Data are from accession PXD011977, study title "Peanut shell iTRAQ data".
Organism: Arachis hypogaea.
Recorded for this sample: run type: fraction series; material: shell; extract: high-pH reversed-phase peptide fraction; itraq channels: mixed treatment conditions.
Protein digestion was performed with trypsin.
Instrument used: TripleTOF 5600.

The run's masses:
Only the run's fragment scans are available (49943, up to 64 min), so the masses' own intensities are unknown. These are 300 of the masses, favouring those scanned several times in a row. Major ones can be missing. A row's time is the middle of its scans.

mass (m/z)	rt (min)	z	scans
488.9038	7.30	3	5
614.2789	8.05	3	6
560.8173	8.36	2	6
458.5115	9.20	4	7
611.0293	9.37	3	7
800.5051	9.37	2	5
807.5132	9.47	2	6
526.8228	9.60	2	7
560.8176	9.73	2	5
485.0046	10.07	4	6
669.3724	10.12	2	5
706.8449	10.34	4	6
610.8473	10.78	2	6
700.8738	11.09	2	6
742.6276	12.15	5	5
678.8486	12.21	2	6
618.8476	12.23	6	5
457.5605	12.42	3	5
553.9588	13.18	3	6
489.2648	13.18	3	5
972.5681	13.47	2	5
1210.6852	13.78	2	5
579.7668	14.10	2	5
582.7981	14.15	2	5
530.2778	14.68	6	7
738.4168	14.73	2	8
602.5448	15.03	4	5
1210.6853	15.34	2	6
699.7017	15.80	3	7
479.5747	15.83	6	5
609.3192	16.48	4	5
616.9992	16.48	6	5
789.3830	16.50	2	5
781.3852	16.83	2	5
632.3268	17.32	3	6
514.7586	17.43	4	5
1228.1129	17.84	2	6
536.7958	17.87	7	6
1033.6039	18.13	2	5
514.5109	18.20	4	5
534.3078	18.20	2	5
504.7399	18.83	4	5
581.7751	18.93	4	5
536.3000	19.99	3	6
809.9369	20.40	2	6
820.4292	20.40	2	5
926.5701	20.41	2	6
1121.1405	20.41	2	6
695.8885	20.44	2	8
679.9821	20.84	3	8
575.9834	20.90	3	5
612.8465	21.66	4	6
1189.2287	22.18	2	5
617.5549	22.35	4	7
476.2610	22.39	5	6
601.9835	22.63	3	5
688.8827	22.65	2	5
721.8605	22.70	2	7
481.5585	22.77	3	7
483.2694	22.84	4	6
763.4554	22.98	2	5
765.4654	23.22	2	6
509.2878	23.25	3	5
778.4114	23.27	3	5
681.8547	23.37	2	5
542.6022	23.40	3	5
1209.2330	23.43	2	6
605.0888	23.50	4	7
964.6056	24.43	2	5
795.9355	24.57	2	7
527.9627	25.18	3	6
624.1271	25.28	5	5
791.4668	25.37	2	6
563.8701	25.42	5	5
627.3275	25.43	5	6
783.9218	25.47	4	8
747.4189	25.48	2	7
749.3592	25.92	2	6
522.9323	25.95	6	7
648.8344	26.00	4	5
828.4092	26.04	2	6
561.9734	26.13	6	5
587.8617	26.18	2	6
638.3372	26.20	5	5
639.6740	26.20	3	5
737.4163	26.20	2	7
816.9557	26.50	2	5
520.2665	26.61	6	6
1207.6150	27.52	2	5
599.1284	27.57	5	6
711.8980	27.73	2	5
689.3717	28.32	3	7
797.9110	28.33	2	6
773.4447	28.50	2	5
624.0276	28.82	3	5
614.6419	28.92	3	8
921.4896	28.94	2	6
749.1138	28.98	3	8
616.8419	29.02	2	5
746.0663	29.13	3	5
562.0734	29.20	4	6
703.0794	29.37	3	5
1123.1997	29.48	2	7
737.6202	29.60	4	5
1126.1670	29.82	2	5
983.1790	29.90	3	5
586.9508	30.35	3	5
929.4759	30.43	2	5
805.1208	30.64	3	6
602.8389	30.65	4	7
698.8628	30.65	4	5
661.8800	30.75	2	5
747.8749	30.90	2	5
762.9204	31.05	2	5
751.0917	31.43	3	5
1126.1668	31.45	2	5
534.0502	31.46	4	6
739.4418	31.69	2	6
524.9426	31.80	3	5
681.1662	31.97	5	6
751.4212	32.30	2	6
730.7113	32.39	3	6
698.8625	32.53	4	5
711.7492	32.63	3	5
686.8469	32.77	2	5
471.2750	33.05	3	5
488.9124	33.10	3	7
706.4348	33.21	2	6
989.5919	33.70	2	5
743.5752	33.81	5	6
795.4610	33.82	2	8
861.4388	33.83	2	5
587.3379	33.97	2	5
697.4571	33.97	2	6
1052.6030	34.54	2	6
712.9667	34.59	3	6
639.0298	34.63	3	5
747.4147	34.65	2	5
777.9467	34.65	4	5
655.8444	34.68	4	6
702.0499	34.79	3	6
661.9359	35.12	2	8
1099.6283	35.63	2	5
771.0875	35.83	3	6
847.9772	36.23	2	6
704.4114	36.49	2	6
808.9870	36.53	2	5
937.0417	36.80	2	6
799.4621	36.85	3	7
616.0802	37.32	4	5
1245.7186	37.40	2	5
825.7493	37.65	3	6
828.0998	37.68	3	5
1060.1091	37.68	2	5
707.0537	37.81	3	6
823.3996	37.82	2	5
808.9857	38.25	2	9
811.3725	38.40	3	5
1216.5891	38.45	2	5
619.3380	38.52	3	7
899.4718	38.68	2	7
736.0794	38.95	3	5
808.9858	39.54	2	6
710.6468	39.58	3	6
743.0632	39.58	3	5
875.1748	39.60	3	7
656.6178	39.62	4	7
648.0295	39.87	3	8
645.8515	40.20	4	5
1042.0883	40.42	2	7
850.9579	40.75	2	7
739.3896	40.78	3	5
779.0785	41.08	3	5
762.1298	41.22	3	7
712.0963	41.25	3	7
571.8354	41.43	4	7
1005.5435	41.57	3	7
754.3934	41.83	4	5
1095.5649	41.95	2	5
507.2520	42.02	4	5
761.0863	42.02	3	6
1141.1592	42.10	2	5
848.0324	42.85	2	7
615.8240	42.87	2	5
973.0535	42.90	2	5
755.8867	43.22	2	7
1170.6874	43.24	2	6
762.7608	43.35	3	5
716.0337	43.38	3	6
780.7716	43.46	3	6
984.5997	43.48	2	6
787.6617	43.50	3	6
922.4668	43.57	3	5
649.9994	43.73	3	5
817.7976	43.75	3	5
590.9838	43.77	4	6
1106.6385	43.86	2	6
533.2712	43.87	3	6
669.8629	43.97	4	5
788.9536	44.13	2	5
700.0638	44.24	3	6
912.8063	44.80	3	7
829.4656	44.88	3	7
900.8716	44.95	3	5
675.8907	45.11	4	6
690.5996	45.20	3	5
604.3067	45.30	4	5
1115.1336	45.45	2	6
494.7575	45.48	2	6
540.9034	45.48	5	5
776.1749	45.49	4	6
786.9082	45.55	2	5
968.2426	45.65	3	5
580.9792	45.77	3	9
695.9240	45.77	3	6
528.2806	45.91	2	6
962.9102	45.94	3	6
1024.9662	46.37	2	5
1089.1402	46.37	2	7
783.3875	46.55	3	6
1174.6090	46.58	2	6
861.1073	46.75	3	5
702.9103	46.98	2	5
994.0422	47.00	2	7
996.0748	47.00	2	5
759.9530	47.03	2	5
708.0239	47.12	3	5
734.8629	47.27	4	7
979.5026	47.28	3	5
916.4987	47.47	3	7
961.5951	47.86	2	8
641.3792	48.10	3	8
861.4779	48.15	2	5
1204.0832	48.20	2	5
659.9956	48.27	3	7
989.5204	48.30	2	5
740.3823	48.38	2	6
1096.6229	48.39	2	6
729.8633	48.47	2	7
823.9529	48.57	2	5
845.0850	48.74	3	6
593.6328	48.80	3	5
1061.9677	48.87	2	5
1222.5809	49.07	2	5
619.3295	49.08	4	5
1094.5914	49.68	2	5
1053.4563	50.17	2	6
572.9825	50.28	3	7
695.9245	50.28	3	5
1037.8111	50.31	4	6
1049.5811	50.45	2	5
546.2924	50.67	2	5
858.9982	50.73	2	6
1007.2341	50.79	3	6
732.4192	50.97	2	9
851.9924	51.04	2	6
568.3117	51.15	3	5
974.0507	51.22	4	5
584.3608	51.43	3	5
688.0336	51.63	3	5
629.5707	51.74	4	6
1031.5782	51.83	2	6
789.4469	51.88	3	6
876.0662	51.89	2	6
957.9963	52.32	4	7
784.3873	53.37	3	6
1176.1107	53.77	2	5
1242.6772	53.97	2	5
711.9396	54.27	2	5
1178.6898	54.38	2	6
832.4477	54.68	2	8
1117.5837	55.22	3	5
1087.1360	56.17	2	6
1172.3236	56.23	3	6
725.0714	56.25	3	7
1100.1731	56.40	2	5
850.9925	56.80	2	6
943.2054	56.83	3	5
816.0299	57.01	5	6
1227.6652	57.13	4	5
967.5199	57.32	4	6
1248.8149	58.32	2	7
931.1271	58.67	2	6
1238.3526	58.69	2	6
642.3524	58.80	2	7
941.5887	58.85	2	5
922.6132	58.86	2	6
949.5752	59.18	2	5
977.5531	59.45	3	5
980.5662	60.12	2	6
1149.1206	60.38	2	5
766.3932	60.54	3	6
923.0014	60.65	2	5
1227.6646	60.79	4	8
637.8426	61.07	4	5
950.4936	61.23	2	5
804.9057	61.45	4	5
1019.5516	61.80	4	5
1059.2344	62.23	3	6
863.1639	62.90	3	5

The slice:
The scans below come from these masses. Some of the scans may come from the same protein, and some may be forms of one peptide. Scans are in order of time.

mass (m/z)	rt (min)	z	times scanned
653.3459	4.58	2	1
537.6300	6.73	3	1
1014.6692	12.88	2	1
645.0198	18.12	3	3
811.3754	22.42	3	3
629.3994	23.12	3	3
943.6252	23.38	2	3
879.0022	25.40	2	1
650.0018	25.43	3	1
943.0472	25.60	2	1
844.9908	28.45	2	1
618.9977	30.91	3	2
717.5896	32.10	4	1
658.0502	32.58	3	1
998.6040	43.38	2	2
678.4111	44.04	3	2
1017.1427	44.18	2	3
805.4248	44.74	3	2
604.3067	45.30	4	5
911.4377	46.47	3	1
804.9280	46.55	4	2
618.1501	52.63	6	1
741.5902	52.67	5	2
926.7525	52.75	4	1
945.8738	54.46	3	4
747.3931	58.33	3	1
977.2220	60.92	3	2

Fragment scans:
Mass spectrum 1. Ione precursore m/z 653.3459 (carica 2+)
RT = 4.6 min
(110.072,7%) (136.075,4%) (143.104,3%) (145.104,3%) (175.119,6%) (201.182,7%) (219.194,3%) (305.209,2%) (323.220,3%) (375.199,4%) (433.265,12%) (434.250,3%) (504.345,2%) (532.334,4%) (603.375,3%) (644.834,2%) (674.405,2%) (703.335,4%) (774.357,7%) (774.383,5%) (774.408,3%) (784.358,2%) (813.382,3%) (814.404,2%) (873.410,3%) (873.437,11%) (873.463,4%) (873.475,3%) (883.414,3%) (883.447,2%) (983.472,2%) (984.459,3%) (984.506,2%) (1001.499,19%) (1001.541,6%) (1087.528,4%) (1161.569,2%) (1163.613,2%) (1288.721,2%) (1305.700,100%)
Sequence: (+304.21)-QVAAQEAER (99%)
Interpreted peaks: 175.119 y1, 305.209 cleaved tag, 375.199 y3, 433.265 b1, 504.345 a2, 532.334 b2, 603.375 b3, 644.834 prec-NH3^2+, 674.405 b4, 703.335 y6, 774.383 y7, 873.437 y8, 1305.700 prec

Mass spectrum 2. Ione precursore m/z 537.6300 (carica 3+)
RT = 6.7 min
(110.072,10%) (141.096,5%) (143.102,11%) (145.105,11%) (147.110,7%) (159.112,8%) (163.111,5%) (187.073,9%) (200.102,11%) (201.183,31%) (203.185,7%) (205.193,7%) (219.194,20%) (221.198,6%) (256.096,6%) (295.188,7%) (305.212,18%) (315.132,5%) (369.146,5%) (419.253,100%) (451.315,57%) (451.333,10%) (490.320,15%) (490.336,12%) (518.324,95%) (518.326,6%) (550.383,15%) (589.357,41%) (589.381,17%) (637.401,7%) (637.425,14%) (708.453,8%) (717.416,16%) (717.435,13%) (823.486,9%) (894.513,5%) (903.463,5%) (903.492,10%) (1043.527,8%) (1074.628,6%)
Sequence: (+304.21)-NC(+57.02)PNLASVK(+304.21) (85%) / another sequence or form (15%)
Interpreted peaks: 305.212 cleaved tag, 419.253 b1, 451.315 y1, 550.383 y2, 708.453 y4, 903.463 b5, 1043.527 b7-H2O

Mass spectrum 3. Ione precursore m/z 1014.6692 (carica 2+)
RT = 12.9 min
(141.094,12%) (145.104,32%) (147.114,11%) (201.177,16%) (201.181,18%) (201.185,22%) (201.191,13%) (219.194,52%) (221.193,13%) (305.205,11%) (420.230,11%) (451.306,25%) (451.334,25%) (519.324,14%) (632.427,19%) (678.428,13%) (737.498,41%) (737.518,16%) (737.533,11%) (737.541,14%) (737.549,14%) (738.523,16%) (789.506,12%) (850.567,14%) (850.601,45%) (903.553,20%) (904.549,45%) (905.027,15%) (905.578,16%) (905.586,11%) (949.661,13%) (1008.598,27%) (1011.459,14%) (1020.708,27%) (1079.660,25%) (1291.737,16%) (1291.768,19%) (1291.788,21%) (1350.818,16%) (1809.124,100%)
Sequence: (+304.21)-K(+304.21)IVAGSSVGGLK(+304.21) (90%)
Interpreted peaks: 737.518 b1, 789.506 b11^2+, 850.601 b2, 949.661 b3, 1008.598 y8, 1020.708 b4, 1291.788 y11

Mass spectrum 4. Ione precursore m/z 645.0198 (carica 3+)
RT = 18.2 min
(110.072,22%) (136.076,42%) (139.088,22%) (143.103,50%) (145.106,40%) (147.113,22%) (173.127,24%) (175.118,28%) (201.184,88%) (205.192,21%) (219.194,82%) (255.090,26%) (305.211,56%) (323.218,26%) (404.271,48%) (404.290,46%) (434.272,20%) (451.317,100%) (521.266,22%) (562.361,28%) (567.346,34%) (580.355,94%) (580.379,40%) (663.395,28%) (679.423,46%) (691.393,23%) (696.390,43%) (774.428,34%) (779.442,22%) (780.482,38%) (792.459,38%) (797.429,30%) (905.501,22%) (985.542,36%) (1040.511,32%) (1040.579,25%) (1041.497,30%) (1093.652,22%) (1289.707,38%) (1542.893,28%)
Sequence: (+304.21)-VYETNEITVEK(+304.21) (99%)
Interpreted peaks: 136.076 Y immonium, 305.211 cleaved tag, 451.317 y1, 562.361 y2-H2O, 567.346 b2, 580.355 y2, 679.423 y3, 696.390 b3, 780.482 y4, 797.429 b4, 1040.511 b6

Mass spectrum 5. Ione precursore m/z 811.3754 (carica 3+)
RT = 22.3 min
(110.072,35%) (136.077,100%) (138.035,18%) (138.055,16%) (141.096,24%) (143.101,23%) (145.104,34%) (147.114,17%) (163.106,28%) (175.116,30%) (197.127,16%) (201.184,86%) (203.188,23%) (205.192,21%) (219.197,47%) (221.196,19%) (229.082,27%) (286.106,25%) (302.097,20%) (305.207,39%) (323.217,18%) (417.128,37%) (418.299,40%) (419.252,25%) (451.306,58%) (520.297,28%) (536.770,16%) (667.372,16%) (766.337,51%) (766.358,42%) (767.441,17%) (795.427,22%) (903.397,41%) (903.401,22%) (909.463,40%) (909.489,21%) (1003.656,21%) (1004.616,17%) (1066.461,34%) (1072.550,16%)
Sequence: (+304.21)-GGTFQNYYMYHGGTNFDR (99%)
Interpreted peaks: 110.072 H immonium, 136.077 Y immonium, 175.116 y1, 419.252 b2, 520.297 b3, 667.372 b4, 766.358 y7, 795.427 b5, 903.401 y8, 909.463 b6, 1066.461 y9, 1072.550 b7

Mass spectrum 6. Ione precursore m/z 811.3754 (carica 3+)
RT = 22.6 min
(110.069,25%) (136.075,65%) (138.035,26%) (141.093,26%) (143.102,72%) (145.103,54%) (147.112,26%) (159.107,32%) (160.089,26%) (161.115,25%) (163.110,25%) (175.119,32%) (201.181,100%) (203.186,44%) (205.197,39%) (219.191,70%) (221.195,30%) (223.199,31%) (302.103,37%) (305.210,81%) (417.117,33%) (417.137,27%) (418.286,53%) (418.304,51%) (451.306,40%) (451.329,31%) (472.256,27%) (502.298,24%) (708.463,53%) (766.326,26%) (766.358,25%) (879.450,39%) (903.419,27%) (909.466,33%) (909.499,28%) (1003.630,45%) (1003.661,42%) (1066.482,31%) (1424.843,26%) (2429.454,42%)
Same precursor as scan 5 and at about the same time. Recurring here: that scan's y1, y7, y8 and y9.
Sequence: (+304.21)-GGTFQNYYMYHGGTNFDR (90%)
Interpreted peaks: 110.069 H immonium, 136.075 Y immonium, 175.119 y1, 502.298 b3-H2O, 766.358 y7, 903.419 y8, 909.499 b6, 1066.482 y9

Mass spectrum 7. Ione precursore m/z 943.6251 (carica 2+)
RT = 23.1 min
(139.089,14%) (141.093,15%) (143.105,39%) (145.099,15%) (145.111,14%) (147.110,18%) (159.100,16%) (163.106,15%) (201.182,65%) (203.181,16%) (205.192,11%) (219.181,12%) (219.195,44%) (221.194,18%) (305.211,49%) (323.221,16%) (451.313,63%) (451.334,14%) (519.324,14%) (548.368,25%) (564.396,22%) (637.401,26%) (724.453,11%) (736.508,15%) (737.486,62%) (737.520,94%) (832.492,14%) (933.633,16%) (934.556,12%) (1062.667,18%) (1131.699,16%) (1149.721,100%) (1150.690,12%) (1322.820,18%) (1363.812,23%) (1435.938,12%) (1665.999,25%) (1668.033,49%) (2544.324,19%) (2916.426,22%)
Sequence: (+304.21)-K(+304.21)PVELFLK(+304.21) (99%)
Interpreted peaks: 305.211 cleaved tag, 451.313 y1, 564.396 y2, 737.520 b1, 933.633 b3, 1062.667 b4, 1131.699 y7-H2O, 1149.721 y7, 1322.820 b6, 1435.938 b7

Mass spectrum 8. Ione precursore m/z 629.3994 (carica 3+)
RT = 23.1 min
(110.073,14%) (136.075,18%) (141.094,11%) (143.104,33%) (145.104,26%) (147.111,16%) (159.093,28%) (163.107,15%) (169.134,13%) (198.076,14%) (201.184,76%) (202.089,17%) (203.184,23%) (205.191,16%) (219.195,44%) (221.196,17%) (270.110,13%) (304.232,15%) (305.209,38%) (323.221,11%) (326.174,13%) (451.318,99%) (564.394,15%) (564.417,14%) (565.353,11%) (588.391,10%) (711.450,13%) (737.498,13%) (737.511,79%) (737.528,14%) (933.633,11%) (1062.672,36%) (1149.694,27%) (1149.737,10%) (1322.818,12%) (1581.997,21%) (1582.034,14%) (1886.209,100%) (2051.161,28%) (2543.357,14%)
Same neutral mass as scan 7, at another charge and at about the same time. Recurring here: that scan's b1, b3, b4, b6, y1, y2 and y7.
Sequence: (+304.21)-K(+304.21)PVELFLK(+304.21) (99%)
Interpreted peaks: 451.318 y1, 564.394 y2, 588.391 b5^2+, 737.511 b1, 933.633 b3, 1062.672 b4, 1149.737 y7, 1322.818 b6

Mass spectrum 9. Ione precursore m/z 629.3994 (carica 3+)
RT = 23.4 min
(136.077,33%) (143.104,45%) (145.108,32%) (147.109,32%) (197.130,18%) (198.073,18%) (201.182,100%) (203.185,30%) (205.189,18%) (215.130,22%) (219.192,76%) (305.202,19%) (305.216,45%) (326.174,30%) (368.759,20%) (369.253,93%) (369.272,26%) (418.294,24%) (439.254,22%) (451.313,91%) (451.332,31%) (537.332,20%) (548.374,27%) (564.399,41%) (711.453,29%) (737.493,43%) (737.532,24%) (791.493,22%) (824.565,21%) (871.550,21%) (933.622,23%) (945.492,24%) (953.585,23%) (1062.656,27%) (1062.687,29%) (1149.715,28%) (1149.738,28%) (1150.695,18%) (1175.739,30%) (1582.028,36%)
The same precursor as scan 8 and at about the same time. Shared peaks include that scan's b3, b4, y1, y2 and y7.
Sequence: (+304.21)-K(+304.21)PVELFLK(+304.21) (99%)
Interpreted peaks: 369.253 b1^2+, 451.313 y1, 564.399 y2, 711.453 y3, 737.493 b1, 824.565 y4, 933.622 b3, 953.585 y5, 1062.687 b4, 1149.715 y7, 1175.739 b5

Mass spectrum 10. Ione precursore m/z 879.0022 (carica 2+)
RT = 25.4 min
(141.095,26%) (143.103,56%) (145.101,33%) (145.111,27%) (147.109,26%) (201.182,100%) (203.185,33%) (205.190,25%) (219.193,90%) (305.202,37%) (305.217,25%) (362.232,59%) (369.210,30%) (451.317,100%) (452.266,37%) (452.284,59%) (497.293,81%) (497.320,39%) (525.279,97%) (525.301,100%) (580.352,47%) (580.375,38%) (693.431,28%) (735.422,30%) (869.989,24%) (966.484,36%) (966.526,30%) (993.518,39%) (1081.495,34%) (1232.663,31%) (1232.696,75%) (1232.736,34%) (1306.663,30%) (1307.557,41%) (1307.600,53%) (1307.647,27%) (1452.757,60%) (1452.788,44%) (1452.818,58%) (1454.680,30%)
Sequence: (+304.21)-GYPIEELAEK(+304.21) (99%)
Interpreted peaks: 362.232 b1, 451.317 y1, 497.293 a2, 525.301 b2, 580.352 y2, 735.422 b4, 869.989 prec-H2O^2+, 993.518 b6, 1232.696 y8, 1306.663 b9

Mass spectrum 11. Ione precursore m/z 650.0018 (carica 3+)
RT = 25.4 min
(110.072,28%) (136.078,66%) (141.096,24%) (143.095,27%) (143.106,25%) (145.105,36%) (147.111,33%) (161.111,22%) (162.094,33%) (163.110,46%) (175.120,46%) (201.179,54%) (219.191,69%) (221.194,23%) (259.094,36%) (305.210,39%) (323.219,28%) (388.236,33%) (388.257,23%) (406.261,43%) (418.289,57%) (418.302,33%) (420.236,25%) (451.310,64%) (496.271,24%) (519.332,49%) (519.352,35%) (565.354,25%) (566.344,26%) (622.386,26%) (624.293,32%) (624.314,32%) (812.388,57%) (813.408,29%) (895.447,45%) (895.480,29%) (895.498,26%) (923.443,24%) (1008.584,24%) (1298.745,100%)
Sequence: (+304.21)-IFTDNLQTSGAYSAR (99%)
Interpreted peaks: 136.078 Y immonium, 175.120 y1, 418.302 b1, 565.354 b2, 624.314 y6, 812.388 y8, 895.480 b5, 1008.584 b6

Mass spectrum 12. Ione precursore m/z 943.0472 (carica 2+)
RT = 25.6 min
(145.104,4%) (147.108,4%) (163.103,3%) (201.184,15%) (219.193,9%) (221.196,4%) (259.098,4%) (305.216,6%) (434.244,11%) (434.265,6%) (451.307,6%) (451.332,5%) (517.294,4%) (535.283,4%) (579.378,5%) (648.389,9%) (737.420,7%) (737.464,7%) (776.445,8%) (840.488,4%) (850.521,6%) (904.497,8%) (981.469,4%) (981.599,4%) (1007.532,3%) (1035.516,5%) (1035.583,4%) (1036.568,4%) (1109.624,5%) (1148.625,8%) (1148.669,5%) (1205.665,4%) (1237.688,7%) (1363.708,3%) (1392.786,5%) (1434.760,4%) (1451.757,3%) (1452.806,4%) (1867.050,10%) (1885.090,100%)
Sequence: (+304.21)-ETLQQMLGTGAK(+304.21) (99%)
Interpreted peaks: 517.294 b2-H2O, 579.378 y3, 648.389 b3, 776.445 b4, 850.521 y6, 904.497 b5, 1109.624 y8, 1148.625 b7, 1205.665 b8, 1237.688 y9, 1363.708 b10, 1434.760 b11

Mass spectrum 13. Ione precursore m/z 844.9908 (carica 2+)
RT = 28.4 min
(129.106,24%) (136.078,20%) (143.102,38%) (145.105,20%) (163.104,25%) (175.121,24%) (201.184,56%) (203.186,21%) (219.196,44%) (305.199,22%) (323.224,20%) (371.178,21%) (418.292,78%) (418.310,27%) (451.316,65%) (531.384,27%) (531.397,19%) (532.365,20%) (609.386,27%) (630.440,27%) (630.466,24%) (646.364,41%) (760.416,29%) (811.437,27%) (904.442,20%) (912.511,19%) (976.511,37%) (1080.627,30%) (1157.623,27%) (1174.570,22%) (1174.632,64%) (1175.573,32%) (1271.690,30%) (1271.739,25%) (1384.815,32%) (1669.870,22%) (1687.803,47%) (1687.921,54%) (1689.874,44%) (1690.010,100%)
Sequence: (+304.21)-LIVFTSDASK(+304.21) (90%) / (+304.21)-LLVFTSDASK(+304.21) (5%)
I/L variants: identical fragment masses.
Interpreted peaks for the leading candidate: 418.292 b1, 451.316 y1, 531.384 b2, 609.386 y3, 630.440 b3, 811.437 y5, 912.511 y6, 1080.627 b7, 1271.739 y9

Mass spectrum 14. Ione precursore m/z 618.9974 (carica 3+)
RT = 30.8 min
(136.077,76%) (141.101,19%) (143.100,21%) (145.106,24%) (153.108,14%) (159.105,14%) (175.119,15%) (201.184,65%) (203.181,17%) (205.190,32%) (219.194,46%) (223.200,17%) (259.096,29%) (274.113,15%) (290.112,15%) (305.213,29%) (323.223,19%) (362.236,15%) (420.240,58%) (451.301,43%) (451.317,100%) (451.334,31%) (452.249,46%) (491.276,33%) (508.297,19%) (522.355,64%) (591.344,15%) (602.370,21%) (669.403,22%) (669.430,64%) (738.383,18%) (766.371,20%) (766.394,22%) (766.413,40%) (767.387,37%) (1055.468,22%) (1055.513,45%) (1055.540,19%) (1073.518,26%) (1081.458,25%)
Sequence: (+304.21)-DAQFYGSIFAK(+304.21) (99%)
Interpreted peaks: 136.077 Y immonium, 305.213 cleaved tag, 420.240 b1, 451.317 y1, 491.276 b2, 522.355 y2, 591.344 a3, 669.430 y3, 1055.513 b7-H2O, 1073.518 b7

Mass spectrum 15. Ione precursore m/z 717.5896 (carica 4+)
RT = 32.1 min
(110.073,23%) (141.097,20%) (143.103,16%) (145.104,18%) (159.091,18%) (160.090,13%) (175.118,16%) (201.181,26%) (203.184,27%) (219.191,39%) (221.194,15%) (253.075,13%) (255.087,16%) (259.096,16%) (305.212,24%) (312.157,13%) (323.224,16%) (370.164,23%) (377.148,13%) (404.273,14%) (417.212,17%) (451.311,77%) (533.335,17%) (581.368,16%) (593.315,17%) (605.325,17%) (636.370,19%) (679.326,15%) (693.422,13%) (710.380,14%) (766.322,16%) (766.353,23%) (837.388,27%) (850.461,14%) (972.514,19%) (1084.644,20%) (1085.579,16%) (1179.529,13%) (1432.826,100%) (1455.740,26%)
Sequence: (+304.21)-LDSHSQLVSDSVEDDVASFDNQR (90%)
Interpreted peaks: 110.073 H immonium, 175.118 y1, 305.212 cleaved tag, 533.335 b2, 679.326 y5, 766.353 y6, 837.388 y7, 972.514 b6, 1085.579 b7, 1455.740 b11-H2O

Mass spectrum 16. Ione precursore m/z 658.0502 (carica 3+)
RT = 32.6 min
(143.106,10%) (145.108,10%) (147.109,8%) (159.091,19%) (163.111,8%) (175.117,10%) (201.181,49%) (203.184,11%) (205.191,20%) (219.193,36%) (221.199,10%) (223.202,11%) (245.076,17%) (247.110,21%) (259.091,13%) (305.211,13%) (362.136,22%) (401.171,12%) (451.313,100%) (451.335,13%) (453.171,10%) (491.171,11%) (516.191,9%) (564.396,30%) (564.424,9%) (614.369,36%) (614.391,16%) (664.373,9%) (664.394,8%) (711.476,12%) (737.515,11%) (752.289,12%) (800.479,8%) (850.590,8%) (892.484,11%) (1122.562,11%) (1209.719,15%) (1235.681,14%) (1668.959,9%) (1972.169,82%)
Sequence: (+304.21)-K(+304.21)LTEEVFAITGR (90%)
Interpreted peaks: 175.117 y1, 305.211 cleaved tag, 664.373 y6, 737.515 b1, 850.590 b2, 892.484 y8, 1122.562 y10, 1209.719 b5

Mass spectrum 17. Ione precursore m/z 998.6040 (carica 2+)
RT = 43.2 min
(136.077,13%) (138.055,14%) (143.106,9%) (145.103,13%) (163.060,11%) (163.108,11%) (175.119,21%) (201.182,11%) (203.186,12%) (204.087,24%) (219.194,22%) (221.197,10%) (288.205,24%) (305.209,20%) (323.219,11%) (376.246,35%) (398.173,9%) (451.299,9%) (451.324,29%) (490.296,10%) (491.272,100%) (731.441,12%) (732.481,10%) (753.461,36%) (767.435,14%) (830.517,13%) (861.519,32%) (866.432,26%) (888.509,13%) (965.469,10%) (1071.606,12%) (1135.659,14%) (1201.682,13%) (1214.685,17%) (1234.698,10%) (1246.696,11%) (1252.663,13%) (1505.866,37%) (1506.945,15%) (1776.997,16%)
Sequence: (+304.21)-ADPK(+304.21)DEFLALLR (99%)
Interpreted peaks: 175.119 y1, 288.205 y2, 376.246 b1, 491.272 b2, 732.481 y6, 753.461 y10^2+, 861.519 y7, 1135.659 b5, 1246.696 b6-H2O

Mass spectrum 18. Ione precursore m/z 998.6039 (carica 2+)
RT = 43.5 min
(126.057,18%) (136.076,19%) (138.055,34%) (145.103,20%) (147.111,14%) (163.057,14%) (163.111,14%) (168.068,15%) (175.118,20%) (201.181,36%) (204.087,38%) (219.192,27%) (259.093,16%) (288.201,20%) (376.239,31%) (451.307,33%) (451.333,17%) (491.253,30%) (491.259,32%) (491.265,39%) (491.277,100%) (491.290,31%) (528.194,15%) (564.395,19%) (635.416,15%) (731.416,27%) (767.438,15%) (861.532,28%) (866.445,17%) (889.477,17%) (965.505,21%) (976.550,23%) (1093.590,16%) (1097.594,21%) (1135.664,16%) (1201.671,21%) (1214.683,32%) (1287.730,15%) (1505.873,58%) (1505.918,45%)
Same precursor as scan 17 and at about the same time. The peaks in common include scan 17's b2, b5, y1, y2 and y7.
Sequence: (+304.21)-ADPK(+304.21)DEFLALLR (90%)
Interpreted peaks: 175.118 y1, 288.201 y2, 491.277 b2, 861.532 y7, 976.550 y8, 1135.664 b5, 1505.918 y10

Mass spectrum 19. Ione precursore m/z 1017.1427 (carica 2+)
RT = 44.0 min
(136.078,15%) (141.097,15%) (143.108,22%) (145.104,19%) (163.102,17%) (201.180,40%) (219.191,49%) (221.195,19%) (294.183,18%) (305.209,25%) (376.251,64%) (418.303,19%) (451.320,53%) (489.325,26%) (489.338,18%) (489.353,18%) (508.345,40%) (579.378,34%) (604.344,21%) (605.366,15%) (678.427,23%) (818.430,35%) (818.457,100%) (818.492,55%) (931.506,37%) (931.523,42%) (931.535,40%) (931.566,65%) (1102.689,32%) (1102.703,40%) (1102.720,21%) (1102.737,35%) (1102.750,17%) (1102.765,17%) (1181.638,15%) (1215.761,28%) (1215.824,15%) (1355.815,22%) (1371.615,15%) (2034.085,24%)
Sequence: (+304.21)-ALDVDIPITLVAGK(+304.21) (99%)
Interpreted peaks: 376.251 b1, 451.320 y1, 489.338 b2, 508.345 y2, 579.378 y3, 818.457 b5, 931.535 b6, 1102.720 y8, 1355.815 b10

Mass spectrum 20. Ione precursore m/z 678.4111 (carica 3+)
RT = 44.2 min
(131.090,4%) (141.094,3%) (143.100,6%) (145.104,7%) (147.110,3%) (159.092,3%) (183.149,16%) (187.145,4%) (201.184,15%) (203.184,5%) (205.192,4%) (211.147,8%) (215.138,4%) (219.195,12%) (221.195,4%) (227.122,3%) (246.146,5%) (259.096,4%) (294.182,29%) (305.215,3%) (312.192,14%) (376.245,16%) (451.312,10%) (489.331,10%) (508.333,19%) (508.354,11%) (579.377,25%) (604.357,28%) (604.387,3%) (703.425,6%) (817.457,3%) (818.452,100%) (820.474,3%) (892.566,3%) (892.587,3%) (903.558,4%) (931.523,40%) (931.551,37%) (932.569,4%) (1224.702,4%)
The same neutral mass as scan 19, at another charge and at about the same time. The peaks in common include scan 19's b1, b2, b5, b6, y1, y2 and y3.
Sequence: (+304.21)-ALDVDIPITLVAGK(+304.21) (99%)
Interpreted peaks: 215.138 int IT, 294.182 int PIT-H2O, 312.192 int PIT, 376.245 b1, 451.312 y1, 489.331 b2, 508.333 y2, 579.377 y3, 604.357 b3, 703.425 b4, 818.452 b5, 892.587 y6, 931.551 b6, 1224.702 b9-H2O

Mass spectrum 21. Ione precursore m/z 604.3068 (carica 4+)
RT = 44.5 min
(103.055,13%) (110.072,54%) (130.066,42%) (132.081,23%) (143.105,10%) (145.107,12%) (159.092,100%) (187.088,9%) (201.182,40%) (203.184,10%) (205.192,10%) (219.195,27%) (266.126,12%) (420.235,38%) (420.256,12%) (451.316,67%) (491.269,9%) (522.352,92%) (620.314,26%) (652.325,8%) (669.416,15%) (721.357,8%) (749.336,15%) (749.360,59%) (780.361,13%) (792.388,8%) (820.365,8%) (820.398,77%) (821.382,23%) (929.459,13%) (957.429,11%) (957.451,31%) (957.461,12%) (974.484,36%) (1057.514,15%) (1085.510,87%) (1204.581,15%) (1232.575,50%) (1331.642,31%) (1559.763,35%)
Sequence: (+304.21)-DAEEAHQFVLDWFAK(+304.21) (99%)
Interpreted peaks: 110.072 H immonium, 159.092 W immonium, 420.235 b1, 451.316 y1, 491.269 b2, 522.352 y2, 620.314 b3, 669.416 y3, 721.357 a4, 749.360 b4, 820.398 b5, 929.459 a6, 957.461 b6, 1057.514 a7, 1085.510 b7, 1204.581 a8, 1232.575 b8, 1331.642 b9, 1559.763 b11

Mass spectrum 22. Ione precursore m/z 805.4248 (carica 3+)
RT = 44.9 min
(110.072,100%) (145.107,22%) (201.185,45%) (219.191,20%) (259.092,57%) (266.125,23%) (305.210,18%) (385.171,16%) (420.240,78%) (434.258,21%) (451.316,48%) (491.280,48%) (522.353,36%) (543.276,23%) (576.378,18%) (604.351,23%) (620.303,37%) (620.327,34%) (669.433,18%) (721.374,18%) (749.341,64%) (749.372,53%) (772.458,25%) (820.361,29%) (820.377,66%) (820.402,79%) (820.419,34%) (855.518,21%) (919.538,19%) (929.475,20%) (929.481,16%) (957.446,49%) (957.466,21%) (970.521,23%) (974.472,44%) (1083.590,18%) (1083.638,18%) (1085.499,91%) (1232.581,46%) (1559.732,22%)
The same neutral mass as scan 21, in a different charge state and at about the same time. The peaks in common include scan 21's b3, b4, b5, b6, b7, b8, y1 and y2.
Sequence: (+304.21)-DAEEAHQFVLDWFAK(+304.21) (99%)
Interpreted peaks: 110.072 H immonium, 259.092 int EE, 266.125 int HQ, 420.240 b1, 451.316 y1, 491.280 b2, 522.353 y2, 620.327 b3, 669.433 y3, 721.374 a4, 749.372 b4, 820.402 b5, 855.518 y4, 957.466 b6, 970.521 y5, 1085.499 b7, 1232.581 b8

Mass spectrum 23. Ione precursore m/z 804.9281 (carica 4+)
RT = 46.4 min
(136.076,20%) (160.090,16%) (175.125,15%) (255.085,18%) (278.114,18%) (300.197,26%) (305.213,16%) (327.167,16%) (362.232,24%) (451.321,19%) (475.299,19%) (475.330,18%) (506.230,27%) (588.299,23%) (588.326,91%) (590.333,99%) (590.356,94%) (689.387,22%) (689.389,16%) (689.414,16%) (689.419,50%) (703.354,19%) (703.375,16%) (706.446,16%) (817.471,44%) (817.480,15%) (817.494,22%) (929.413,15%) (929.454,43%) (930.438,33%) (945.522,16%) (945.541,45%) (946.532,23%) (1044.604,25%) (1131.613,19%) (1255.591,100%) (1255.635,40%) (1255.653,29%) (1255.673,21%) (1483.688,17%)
Sequence: (+304.21)-GIDVQQVSLVINYDLPTQPEN(+0.98)YLHR (99%)
Interpreted peaks: 136.076 Y immonium, 278.114 int NY, 305.213 cleaved tag, 327.167 int PTQ, 362.232 b1, 588.326 y4, 590.356 b3, 689.414 b4, 703.354 y5, 817.471 b5, 929.454 y7, 945.522 b6, 1044.604 b7, 1131.613 b8, 1255.591 y10, 1255.635 y21-H2O^2+, 1483.688 y12

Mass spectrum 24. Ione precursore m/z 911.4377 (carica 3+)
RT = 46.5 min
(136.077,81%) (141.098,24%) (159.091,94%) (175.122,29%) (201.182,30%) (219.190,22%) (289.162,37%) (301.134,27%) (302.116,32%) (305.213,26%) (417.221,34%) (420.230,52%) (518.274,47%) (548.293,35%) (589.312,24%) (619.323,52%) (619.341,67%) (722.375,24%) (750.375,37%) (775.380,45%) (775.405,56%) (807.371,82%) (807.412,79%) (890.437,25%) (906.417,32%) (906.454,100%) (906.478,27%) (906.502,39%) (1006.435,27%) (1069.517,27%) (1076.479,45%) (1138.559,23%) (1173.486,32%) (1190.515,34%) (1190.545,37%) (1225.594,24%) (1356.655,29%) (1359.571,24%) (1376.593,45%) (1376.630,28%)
Sequence: (+304.21)-DQAMGVYSSIWNADDWATQGGR (99%)
Interpreted peaks: 136.077 Y immonium, 159.091 W immonium, 175.122 y1, 289.162 y3, 302.116 int DW, 305.213 cleaved tag, 417.221 y4, 518.274 y5, 548.293 b2, 589.312 y6, 619.341 b3, 750.375 b4, 775.380 y7, 807.412 b5, 906.454 b6, 1069.517 b7, 1076.479 y10, 1138.559 b8-H2O, 1173.486 y11-NH3, 1190.515 y11, 1225.594 b9-H2O, 1356.655 b10, 1359.571 y12-NH3, 1376.593 y12

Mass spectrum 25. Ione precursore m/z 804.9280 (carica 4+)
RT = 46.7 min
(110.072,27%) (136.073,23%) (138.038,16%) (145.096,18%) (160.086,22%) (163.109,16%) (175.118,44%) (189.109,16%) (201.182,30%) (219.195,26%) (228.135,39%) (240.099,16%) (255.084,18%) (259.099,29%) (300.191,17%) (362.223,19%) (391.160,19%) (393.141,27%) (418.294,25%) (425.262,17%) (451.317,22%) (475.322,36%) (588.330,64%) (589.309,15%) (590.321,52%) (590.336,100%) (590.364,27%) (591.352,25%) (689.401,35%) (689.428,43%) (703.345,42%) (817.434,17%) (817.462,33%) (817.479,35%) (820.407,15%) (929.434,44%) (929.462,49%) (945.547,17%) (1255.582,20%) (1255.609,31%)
The same precursor as scan 23 and at about the same time. Shared peaks include scan 23's b4, b5, y4, y5, y7 and y10.
Sequence: (+304.21)-GIDVQQVSLVINYDLPTQPEN(+0.98)YLHR (85%) / another sequence or form (15%)
Interpreted peaks: 110.072 H immonium, 136.073 Y immonium, 175.118 y1, 228.135 int VQ, 300.191 int VSL, 393.141 int NYD, 425.262 y3, 475.322 b2, 588.330 y4, 590.336 b3, 689.401 b4, 703.345 y5, 817.479 b5, 929.434 y7, 945.547 b6, 1255.609 y10

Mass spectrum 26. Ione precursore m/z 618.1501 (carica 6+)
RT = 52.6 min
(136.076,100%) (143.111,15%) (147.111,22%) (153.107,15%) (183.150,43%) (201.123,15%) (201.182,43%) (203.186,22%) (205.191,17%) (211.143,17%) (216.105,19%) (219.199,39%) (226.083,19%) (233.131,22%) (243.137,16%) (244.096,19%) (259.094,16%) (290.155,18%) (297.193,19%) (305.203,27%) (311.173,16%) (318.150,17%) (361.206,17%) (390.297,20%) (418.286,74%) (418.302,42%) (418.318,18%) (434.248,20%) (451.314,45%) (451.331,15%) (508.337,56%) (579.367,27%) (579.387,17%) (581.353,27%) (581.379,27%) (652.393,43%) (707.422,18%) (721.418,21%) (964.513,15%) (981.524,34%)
Sequence: (+304.21)-LYASQGGPIILSQIENEYGNIDGPYGAAGK(+304.21) (90%)
Interpreted peaks: 136.076 Y immonium, 201.123 int LS, 211.143 int PI, 390.297 a1, 418.302 b1, 451.314 y1, 508.337 y2, 579.367 y3, 581.353 b2, 652.393 b3, 707.422 y5, 721.418 b4-H2O, 964.513 b7-NH3, 981.524 b7

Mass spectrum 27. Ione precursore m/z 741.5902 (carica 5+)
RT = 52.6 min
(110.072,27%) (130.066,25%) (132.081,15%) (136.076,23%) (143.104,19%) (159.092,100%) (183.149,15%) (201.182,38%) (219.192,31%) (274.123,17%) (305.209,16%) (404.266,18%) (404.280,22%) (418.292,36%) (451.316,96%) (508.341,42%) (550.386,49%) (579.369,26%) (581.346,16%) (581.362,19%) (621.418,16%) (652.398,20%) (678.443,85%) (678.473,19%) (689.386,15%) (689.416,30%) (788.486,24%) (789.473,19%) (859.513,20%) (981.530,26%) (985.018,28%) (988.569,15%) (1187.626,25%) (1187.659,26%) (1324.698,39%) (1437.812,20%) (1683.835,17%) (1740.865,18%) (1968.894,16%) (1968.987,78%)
Same neutral mass as scan 26, at another charge and at about the same time. Recurring here: that scan's b1, b2, b3, b7, y1, y2 and y3.
Sequence: (+304.21)-LYASQGGPIILSQIENEYGNIDGPYGAAGK(+304.21) (60%) / another sequence or form (40%)
Interpreted peaks: 136.076 Y immonium, 418.292 b1, 451.316 y1, 508.341 y2, 579.369 y3, 581.362 b2, 652.398 b3, 981.530 b7
Probably mixed in: (+304.21)-VGLDVAEAQHLMDGLDWQGAVK(+304.21) [z=4] - 550.386 y2, 678.443 y4, 689.416 b4, 788.486 b5, 859.513 b6, 1187.659 b9, 1968.987 b16

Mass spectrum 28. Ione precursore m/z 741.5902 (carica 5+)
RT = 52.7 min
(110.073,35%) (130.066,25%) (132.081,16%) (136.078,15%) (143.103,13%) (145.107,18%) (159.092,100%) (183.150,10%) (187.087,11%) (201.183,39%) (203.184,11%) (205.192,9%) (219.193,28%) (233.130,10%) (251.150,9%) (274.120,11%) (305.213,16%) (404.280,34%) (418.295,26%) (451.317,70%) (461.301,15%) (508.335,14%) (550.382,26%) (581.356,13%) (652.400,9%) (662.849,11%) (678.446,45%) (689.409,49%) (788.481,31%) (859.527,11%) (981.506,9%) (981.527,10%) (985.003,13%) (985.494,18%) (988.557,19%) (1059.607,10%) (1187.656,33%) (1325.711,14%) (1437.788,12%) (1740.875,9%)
Same neutral mass as scan 26, in a different charge state and at about the same time. Recurring here: that scan's b1, b2, b3, b7, y1 and y2.
Sequence: (+304.21)-LYASQGGPIILSQIENEYGNIDGPYGAAGK(+304.21) (60%) / another sequence or form (40%)
Interpreted peaks: 136.078 Y immonium, 305.213 cleaved tag, 418.295 b1, 451.317 y1, 508.335 y2, 581.356 b2, 652.400 b3, 981.527 b7
Probably mixed in: (+304.21)-VGLDVAEAQHLMDGLDWQGAVK(+304.21) [z=4] - 461.301 b2, 550.382 y2, 678.446 y4, 689.409 b4, 788.481 b5, 988.557 b7, 1187.656 b9, 1437.788 b11, 1740.875 b14

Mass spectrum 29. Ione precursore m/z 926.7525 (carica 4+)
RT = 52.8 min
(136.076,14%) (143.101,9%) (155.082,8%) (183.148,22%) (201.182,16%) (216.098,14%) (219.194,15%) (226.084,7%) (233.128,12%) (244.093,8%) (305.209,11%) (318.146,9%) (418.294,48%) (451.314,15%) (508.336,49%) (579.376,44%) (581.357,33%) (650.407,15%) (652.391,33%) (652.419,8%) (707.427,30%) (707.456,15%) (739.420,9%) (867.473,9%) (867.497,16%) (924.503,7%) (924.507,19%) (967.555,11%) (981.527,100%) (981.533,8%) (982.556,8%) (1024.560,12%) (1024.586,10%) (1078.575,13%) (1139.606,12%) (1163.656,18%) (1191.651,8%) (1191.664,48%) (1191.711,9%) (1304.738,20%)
The same neutral mass as scan 26, at another charge and at about the same time. Recurring here: scan 26's b1, b2, b3, b7, y1, y2, y3 and y5.
Sequence: (+304.21)-LYASQGGPIILSQIENEYGNIDGPYGAAGK(+304.21) (99%)
Interpreted peaks: 136.076 Y immonium, 155.082 int GP, 216.098 int SQ, 244.093 int EN, 305.209 cleaved tag, 418.294 b1, 451.314 y1, 508.336 y2, 579.376 y3, 581.357 b2, 650.407 y4, 652.391 b3, 707.427 y5, 739.420 b4, 867.497 b5, 924.507 b6, 967.555 y7, 981.533 b7, 1024.560 y8, 1078.575 b8, 1139.606 y9, 1191.664 b9, 1304.738 b10

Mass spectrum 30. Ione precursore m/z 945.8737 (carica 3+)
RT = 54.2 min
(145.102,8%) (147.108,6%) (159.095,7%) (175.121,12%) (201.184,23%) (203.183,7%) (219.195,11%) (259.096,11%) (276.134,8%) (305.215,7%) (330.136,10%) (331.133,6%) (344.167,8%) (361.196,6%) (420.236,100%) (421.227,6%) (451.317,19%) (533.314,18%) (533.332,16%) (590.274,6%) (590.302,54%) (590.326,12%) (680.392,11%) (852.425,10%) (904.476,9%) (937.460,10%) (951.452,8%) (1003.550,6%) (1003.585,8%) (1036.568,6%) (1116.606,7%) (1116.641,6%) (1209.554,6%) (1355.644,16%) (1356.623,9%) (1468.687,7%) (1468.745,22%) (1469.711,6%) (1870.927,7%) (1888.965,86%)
Sequence: (+304.21)-WGGLGEVLGGNELIDSQLEIK(+304.21) (30%) / (+304.21)-WGGLGEVLGGNELIDSQIEIK(+304.21) (30%) / another sequence or form (40%)
I/L variants: identical fragment masses.
Interpreted peaks for the leading candidate: 159.095 W immonium, 305.215 cleaved tag, 451.317 y1, 904.476 b6, 1003.550 b7, 1116.641 b8
Probably mixed in: (+304.21)-DIFQEVFDTQWR [z=2] - 175.121 y1, 361.196 y2, 590.302 y4, 680.392 b3, 1036.568 b6, 1355.644 y10

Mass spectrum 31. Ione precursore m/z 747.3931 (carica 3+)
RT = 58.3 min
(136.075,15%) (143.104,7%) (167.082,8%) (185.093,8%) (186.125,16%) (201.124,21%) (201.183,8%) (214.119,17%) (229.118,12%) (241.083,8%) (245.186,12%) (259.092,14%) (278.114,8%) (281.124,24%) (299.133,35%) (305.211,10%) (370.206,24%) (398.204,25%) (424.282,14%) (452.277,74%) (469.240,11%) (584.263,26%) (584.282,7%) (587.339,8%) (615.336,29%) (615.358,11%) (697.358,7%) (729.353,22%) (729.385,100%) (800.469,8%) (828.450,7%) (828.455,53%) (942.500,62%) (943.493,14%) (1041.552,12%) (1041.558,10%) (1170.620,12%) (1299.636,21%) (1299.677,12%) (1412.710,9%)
Sequence: (+304.21)-FYNVNVEELPSNVADLL (99%)
Interpreted peaks: 136.075 Y immonium, 167.082 int PS-H2O, 185.093 int PS, 186.125 int NV-CO, 201.124 int VE-CO, 214.119 int NV, 229.118 int VE, 241.083 int EE-H2O, 245.186 y2, 259.092 int EE, 278.114 int YN, 281.124 int PSN-H2O, 299.133 int PSN, 305.211 cleaved tag, 398.204 int PSNV, 424.282 a1, 452.277 b1, 469.240 int PSNVA, 584.263 int PSNVAD, 587.339 a2, 615.336 b2, 729.385 b3, 828.450 y8, 828.455 b4, 942.500 b5, 1041.558 b6, 1170.620 b7, 1299.636 b8, 1412.710 b9

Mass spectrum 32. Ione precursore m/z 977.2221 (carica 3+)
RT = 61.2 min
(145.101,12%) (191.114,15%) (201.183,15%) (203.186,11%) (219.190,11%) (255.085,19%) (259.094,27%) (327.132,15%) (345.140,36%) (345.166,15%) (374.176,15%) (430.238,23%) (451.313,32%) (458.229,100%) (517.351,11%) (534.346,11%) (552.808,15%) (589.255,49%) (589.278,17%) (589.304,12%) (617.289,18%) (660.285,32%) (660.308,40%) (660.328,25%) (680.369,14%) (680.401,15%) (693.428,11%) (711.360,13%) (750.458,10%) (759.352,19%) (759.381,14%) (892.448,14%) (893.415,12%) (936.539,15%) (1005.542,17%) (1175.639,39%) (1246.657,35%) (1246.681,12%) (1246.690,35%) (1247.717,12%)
Sequence: no peptide assigned

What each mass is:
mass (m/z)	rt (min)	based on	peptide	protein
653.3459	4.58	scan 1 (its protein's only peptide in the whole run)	(+304.21)-QVAAQEAER	Prohibitin (A0A445A755) (rests on one peptide)
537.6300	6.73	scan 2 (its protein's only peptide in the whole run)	(+304.21)-NC(+57.02)PNLASVK(+304.21)	Coronatine-insensitive protein (A0A444YD55) (rests on one peptide)
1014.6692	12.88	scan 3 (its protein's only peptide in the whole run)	(+304.21)-K(+304.21)IVAGSSVGGLK(+304.21)	mannitol dehydrogenase (A0A444WW01) (rests on one peptide)
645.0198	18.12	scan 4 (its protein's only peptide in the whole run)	(+304.21)-VYETNEITVEK(+304.21)	Membrane insertase YidC/Oxa/ALB C-terminal domain-containing protein (A0A444X0A3) (rests on one peptide)
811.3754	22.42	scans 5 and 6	(+304.21)-GGTFQNYYMYHGGTNFDR	Beta-galactosidase (A0A444Y7Y6)
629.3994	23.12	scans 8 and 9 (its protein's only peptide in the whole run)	(+304.21)-K(+304.21)PVELFLK(+304.21)	Complex III subunit II (A0A444XCR7) (rests on one peptide)
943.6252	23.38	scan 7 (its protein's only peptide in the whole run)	(+304.21)-K(+304.21)PVELFLK(+304.21)	Complex III subunit II (A0A444XCR7) (rests on one peptide)
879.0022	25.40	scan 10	(+304.21)-GYPIEELAEK(+304.21)	Citrate synthase (A0A445C3L9)
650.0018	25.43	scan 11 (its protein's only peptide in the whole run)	(+304.21)-IFTDNLQTSGAYSAR	histone acetyltransferase (A0A444YGK9) (rests on one peptide)
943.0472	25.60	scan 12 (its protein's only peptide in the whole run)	(+304.21)-ETLQQMLGTGAK(+304.21)	ATP synthase subunit O (A0A444Y1J4) (rests on one peptide)
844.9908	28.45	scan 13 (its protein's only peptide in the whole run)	(+304.21)-LIVFTSDASK(+304.21)	PI-PLC X domain-containing protein (A0A445ETH0) (rests on one peptide)
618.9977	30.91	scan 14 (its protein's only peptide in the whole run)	(+304.21)-DAQFYGSIFAK(+304.21)	peptidylprolyl isomerase (A0A444ZRY3) (rests on one peptide)
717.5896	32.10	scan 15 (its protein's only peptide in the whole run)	(+304.21)-LDSHSQLVSDSVEDDVASFDNQR	CCR4-NOT transcription complex subunit (A0A445E4E3) (rests on one peptide)
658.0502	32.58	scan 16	(+304.21)-K(+304.21)LTEEVFAITGR	Citrate synthase (A0A445C3L9)
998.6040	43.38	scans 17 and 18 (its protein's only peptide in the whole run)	(+304.21)-ADPK(+304.21)DEFLALLR	Annexin (A0A445CDT0) (rests on one peptide)
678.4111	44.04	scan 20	(+304.21)-ALDVDIPITLVAGK(+304.21)	Beta-galactosidase (A0A444Y7Y6)
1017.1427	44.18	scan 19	(+304.21)-ALDVDIPITLVAGK(+304.21)	Beta-galactosidase (A0A444Y7Y6)
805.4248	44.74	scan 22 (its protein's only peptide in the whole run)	(+304.21)-DAEEAHQFVLDWFAK(+304.21)	Dienelactone hydrolase domain-containing protein (A0A445AXA6) (rests on one peptide)
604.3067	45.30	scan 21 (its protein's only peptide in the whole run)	(+304.21)-DAEEAHQFVLDWFAK(+304.21)	Dienelactone hydrolase domain-containing protein (A0A445AXA6) (rests on one peptide)
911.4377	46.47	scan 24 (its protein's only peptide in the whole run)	(+304.21)-DQAMGVYSSIWNADDWATQGGR	xyloglucan:xyloglucosyl transferase (A0A445BX79) (rests on one peptide)
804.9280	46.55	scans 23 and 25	(+304.21)-GIDVQQVSLVINYDLPTQPEN(+0.98)YLHR	RNA helicase (A0A445CFQ1)
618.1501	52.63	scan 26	(+304.21)-LYASQGGPIILSQIENEYGNIDGPYGAAGK(+304.21)	Beta-galactosidase (A0A444Y7Y6)
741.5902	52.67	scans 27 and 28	(+304.21)-LYASQGGPIILSQIENEYGNIDGPYGAAGK(+304.21) (uncertain)	Beta-galactosidase (A0A444Y7Y6), if the peptide is right
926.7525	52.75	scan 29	(+304.21)-LYASQGGPIILSQIENEYGNIDGPYGAAGK(+304.21)	Beta-galactosidase (A0A444Y7Y6)
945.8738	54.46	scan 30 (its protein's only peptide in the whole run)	(+304.21)-WGGLGEVLGGNELIDSQLEIK(+304.21) (only a guess)	Transmembrane 9 superfamily member (A0A445DN75), if the peptide is right (rests on one peptide)
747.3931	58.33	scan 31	(+304.21)-FYNVNVEELPSNVADLL	a variant or close relative of RNA helicase (A0A445CFQ1)
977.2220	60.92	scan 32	no label	-

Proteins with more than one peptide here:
- Scans 5, 6, 19, 20, 26 and 29: 3 peptides of Beta-galactosidase (Ahy_B08g094098, A0A444Y7Y6). These scans cover residues 166-195, 283-300 and 523-536 of its 839 residues. Scans 27 and 28 may belong here too.
- Scans 10 and 16: 2 peptides of Citrate synthase (Ahy_A07g031372, A0A445C3L9). These scans cover residues 123-132 and 421-432 of its 554 residues.
- Scans 23, 25 and 31: 2 peptides of RNA helicase (Ahy_A07g036260, A0A445CFQ1) or of its close relatives.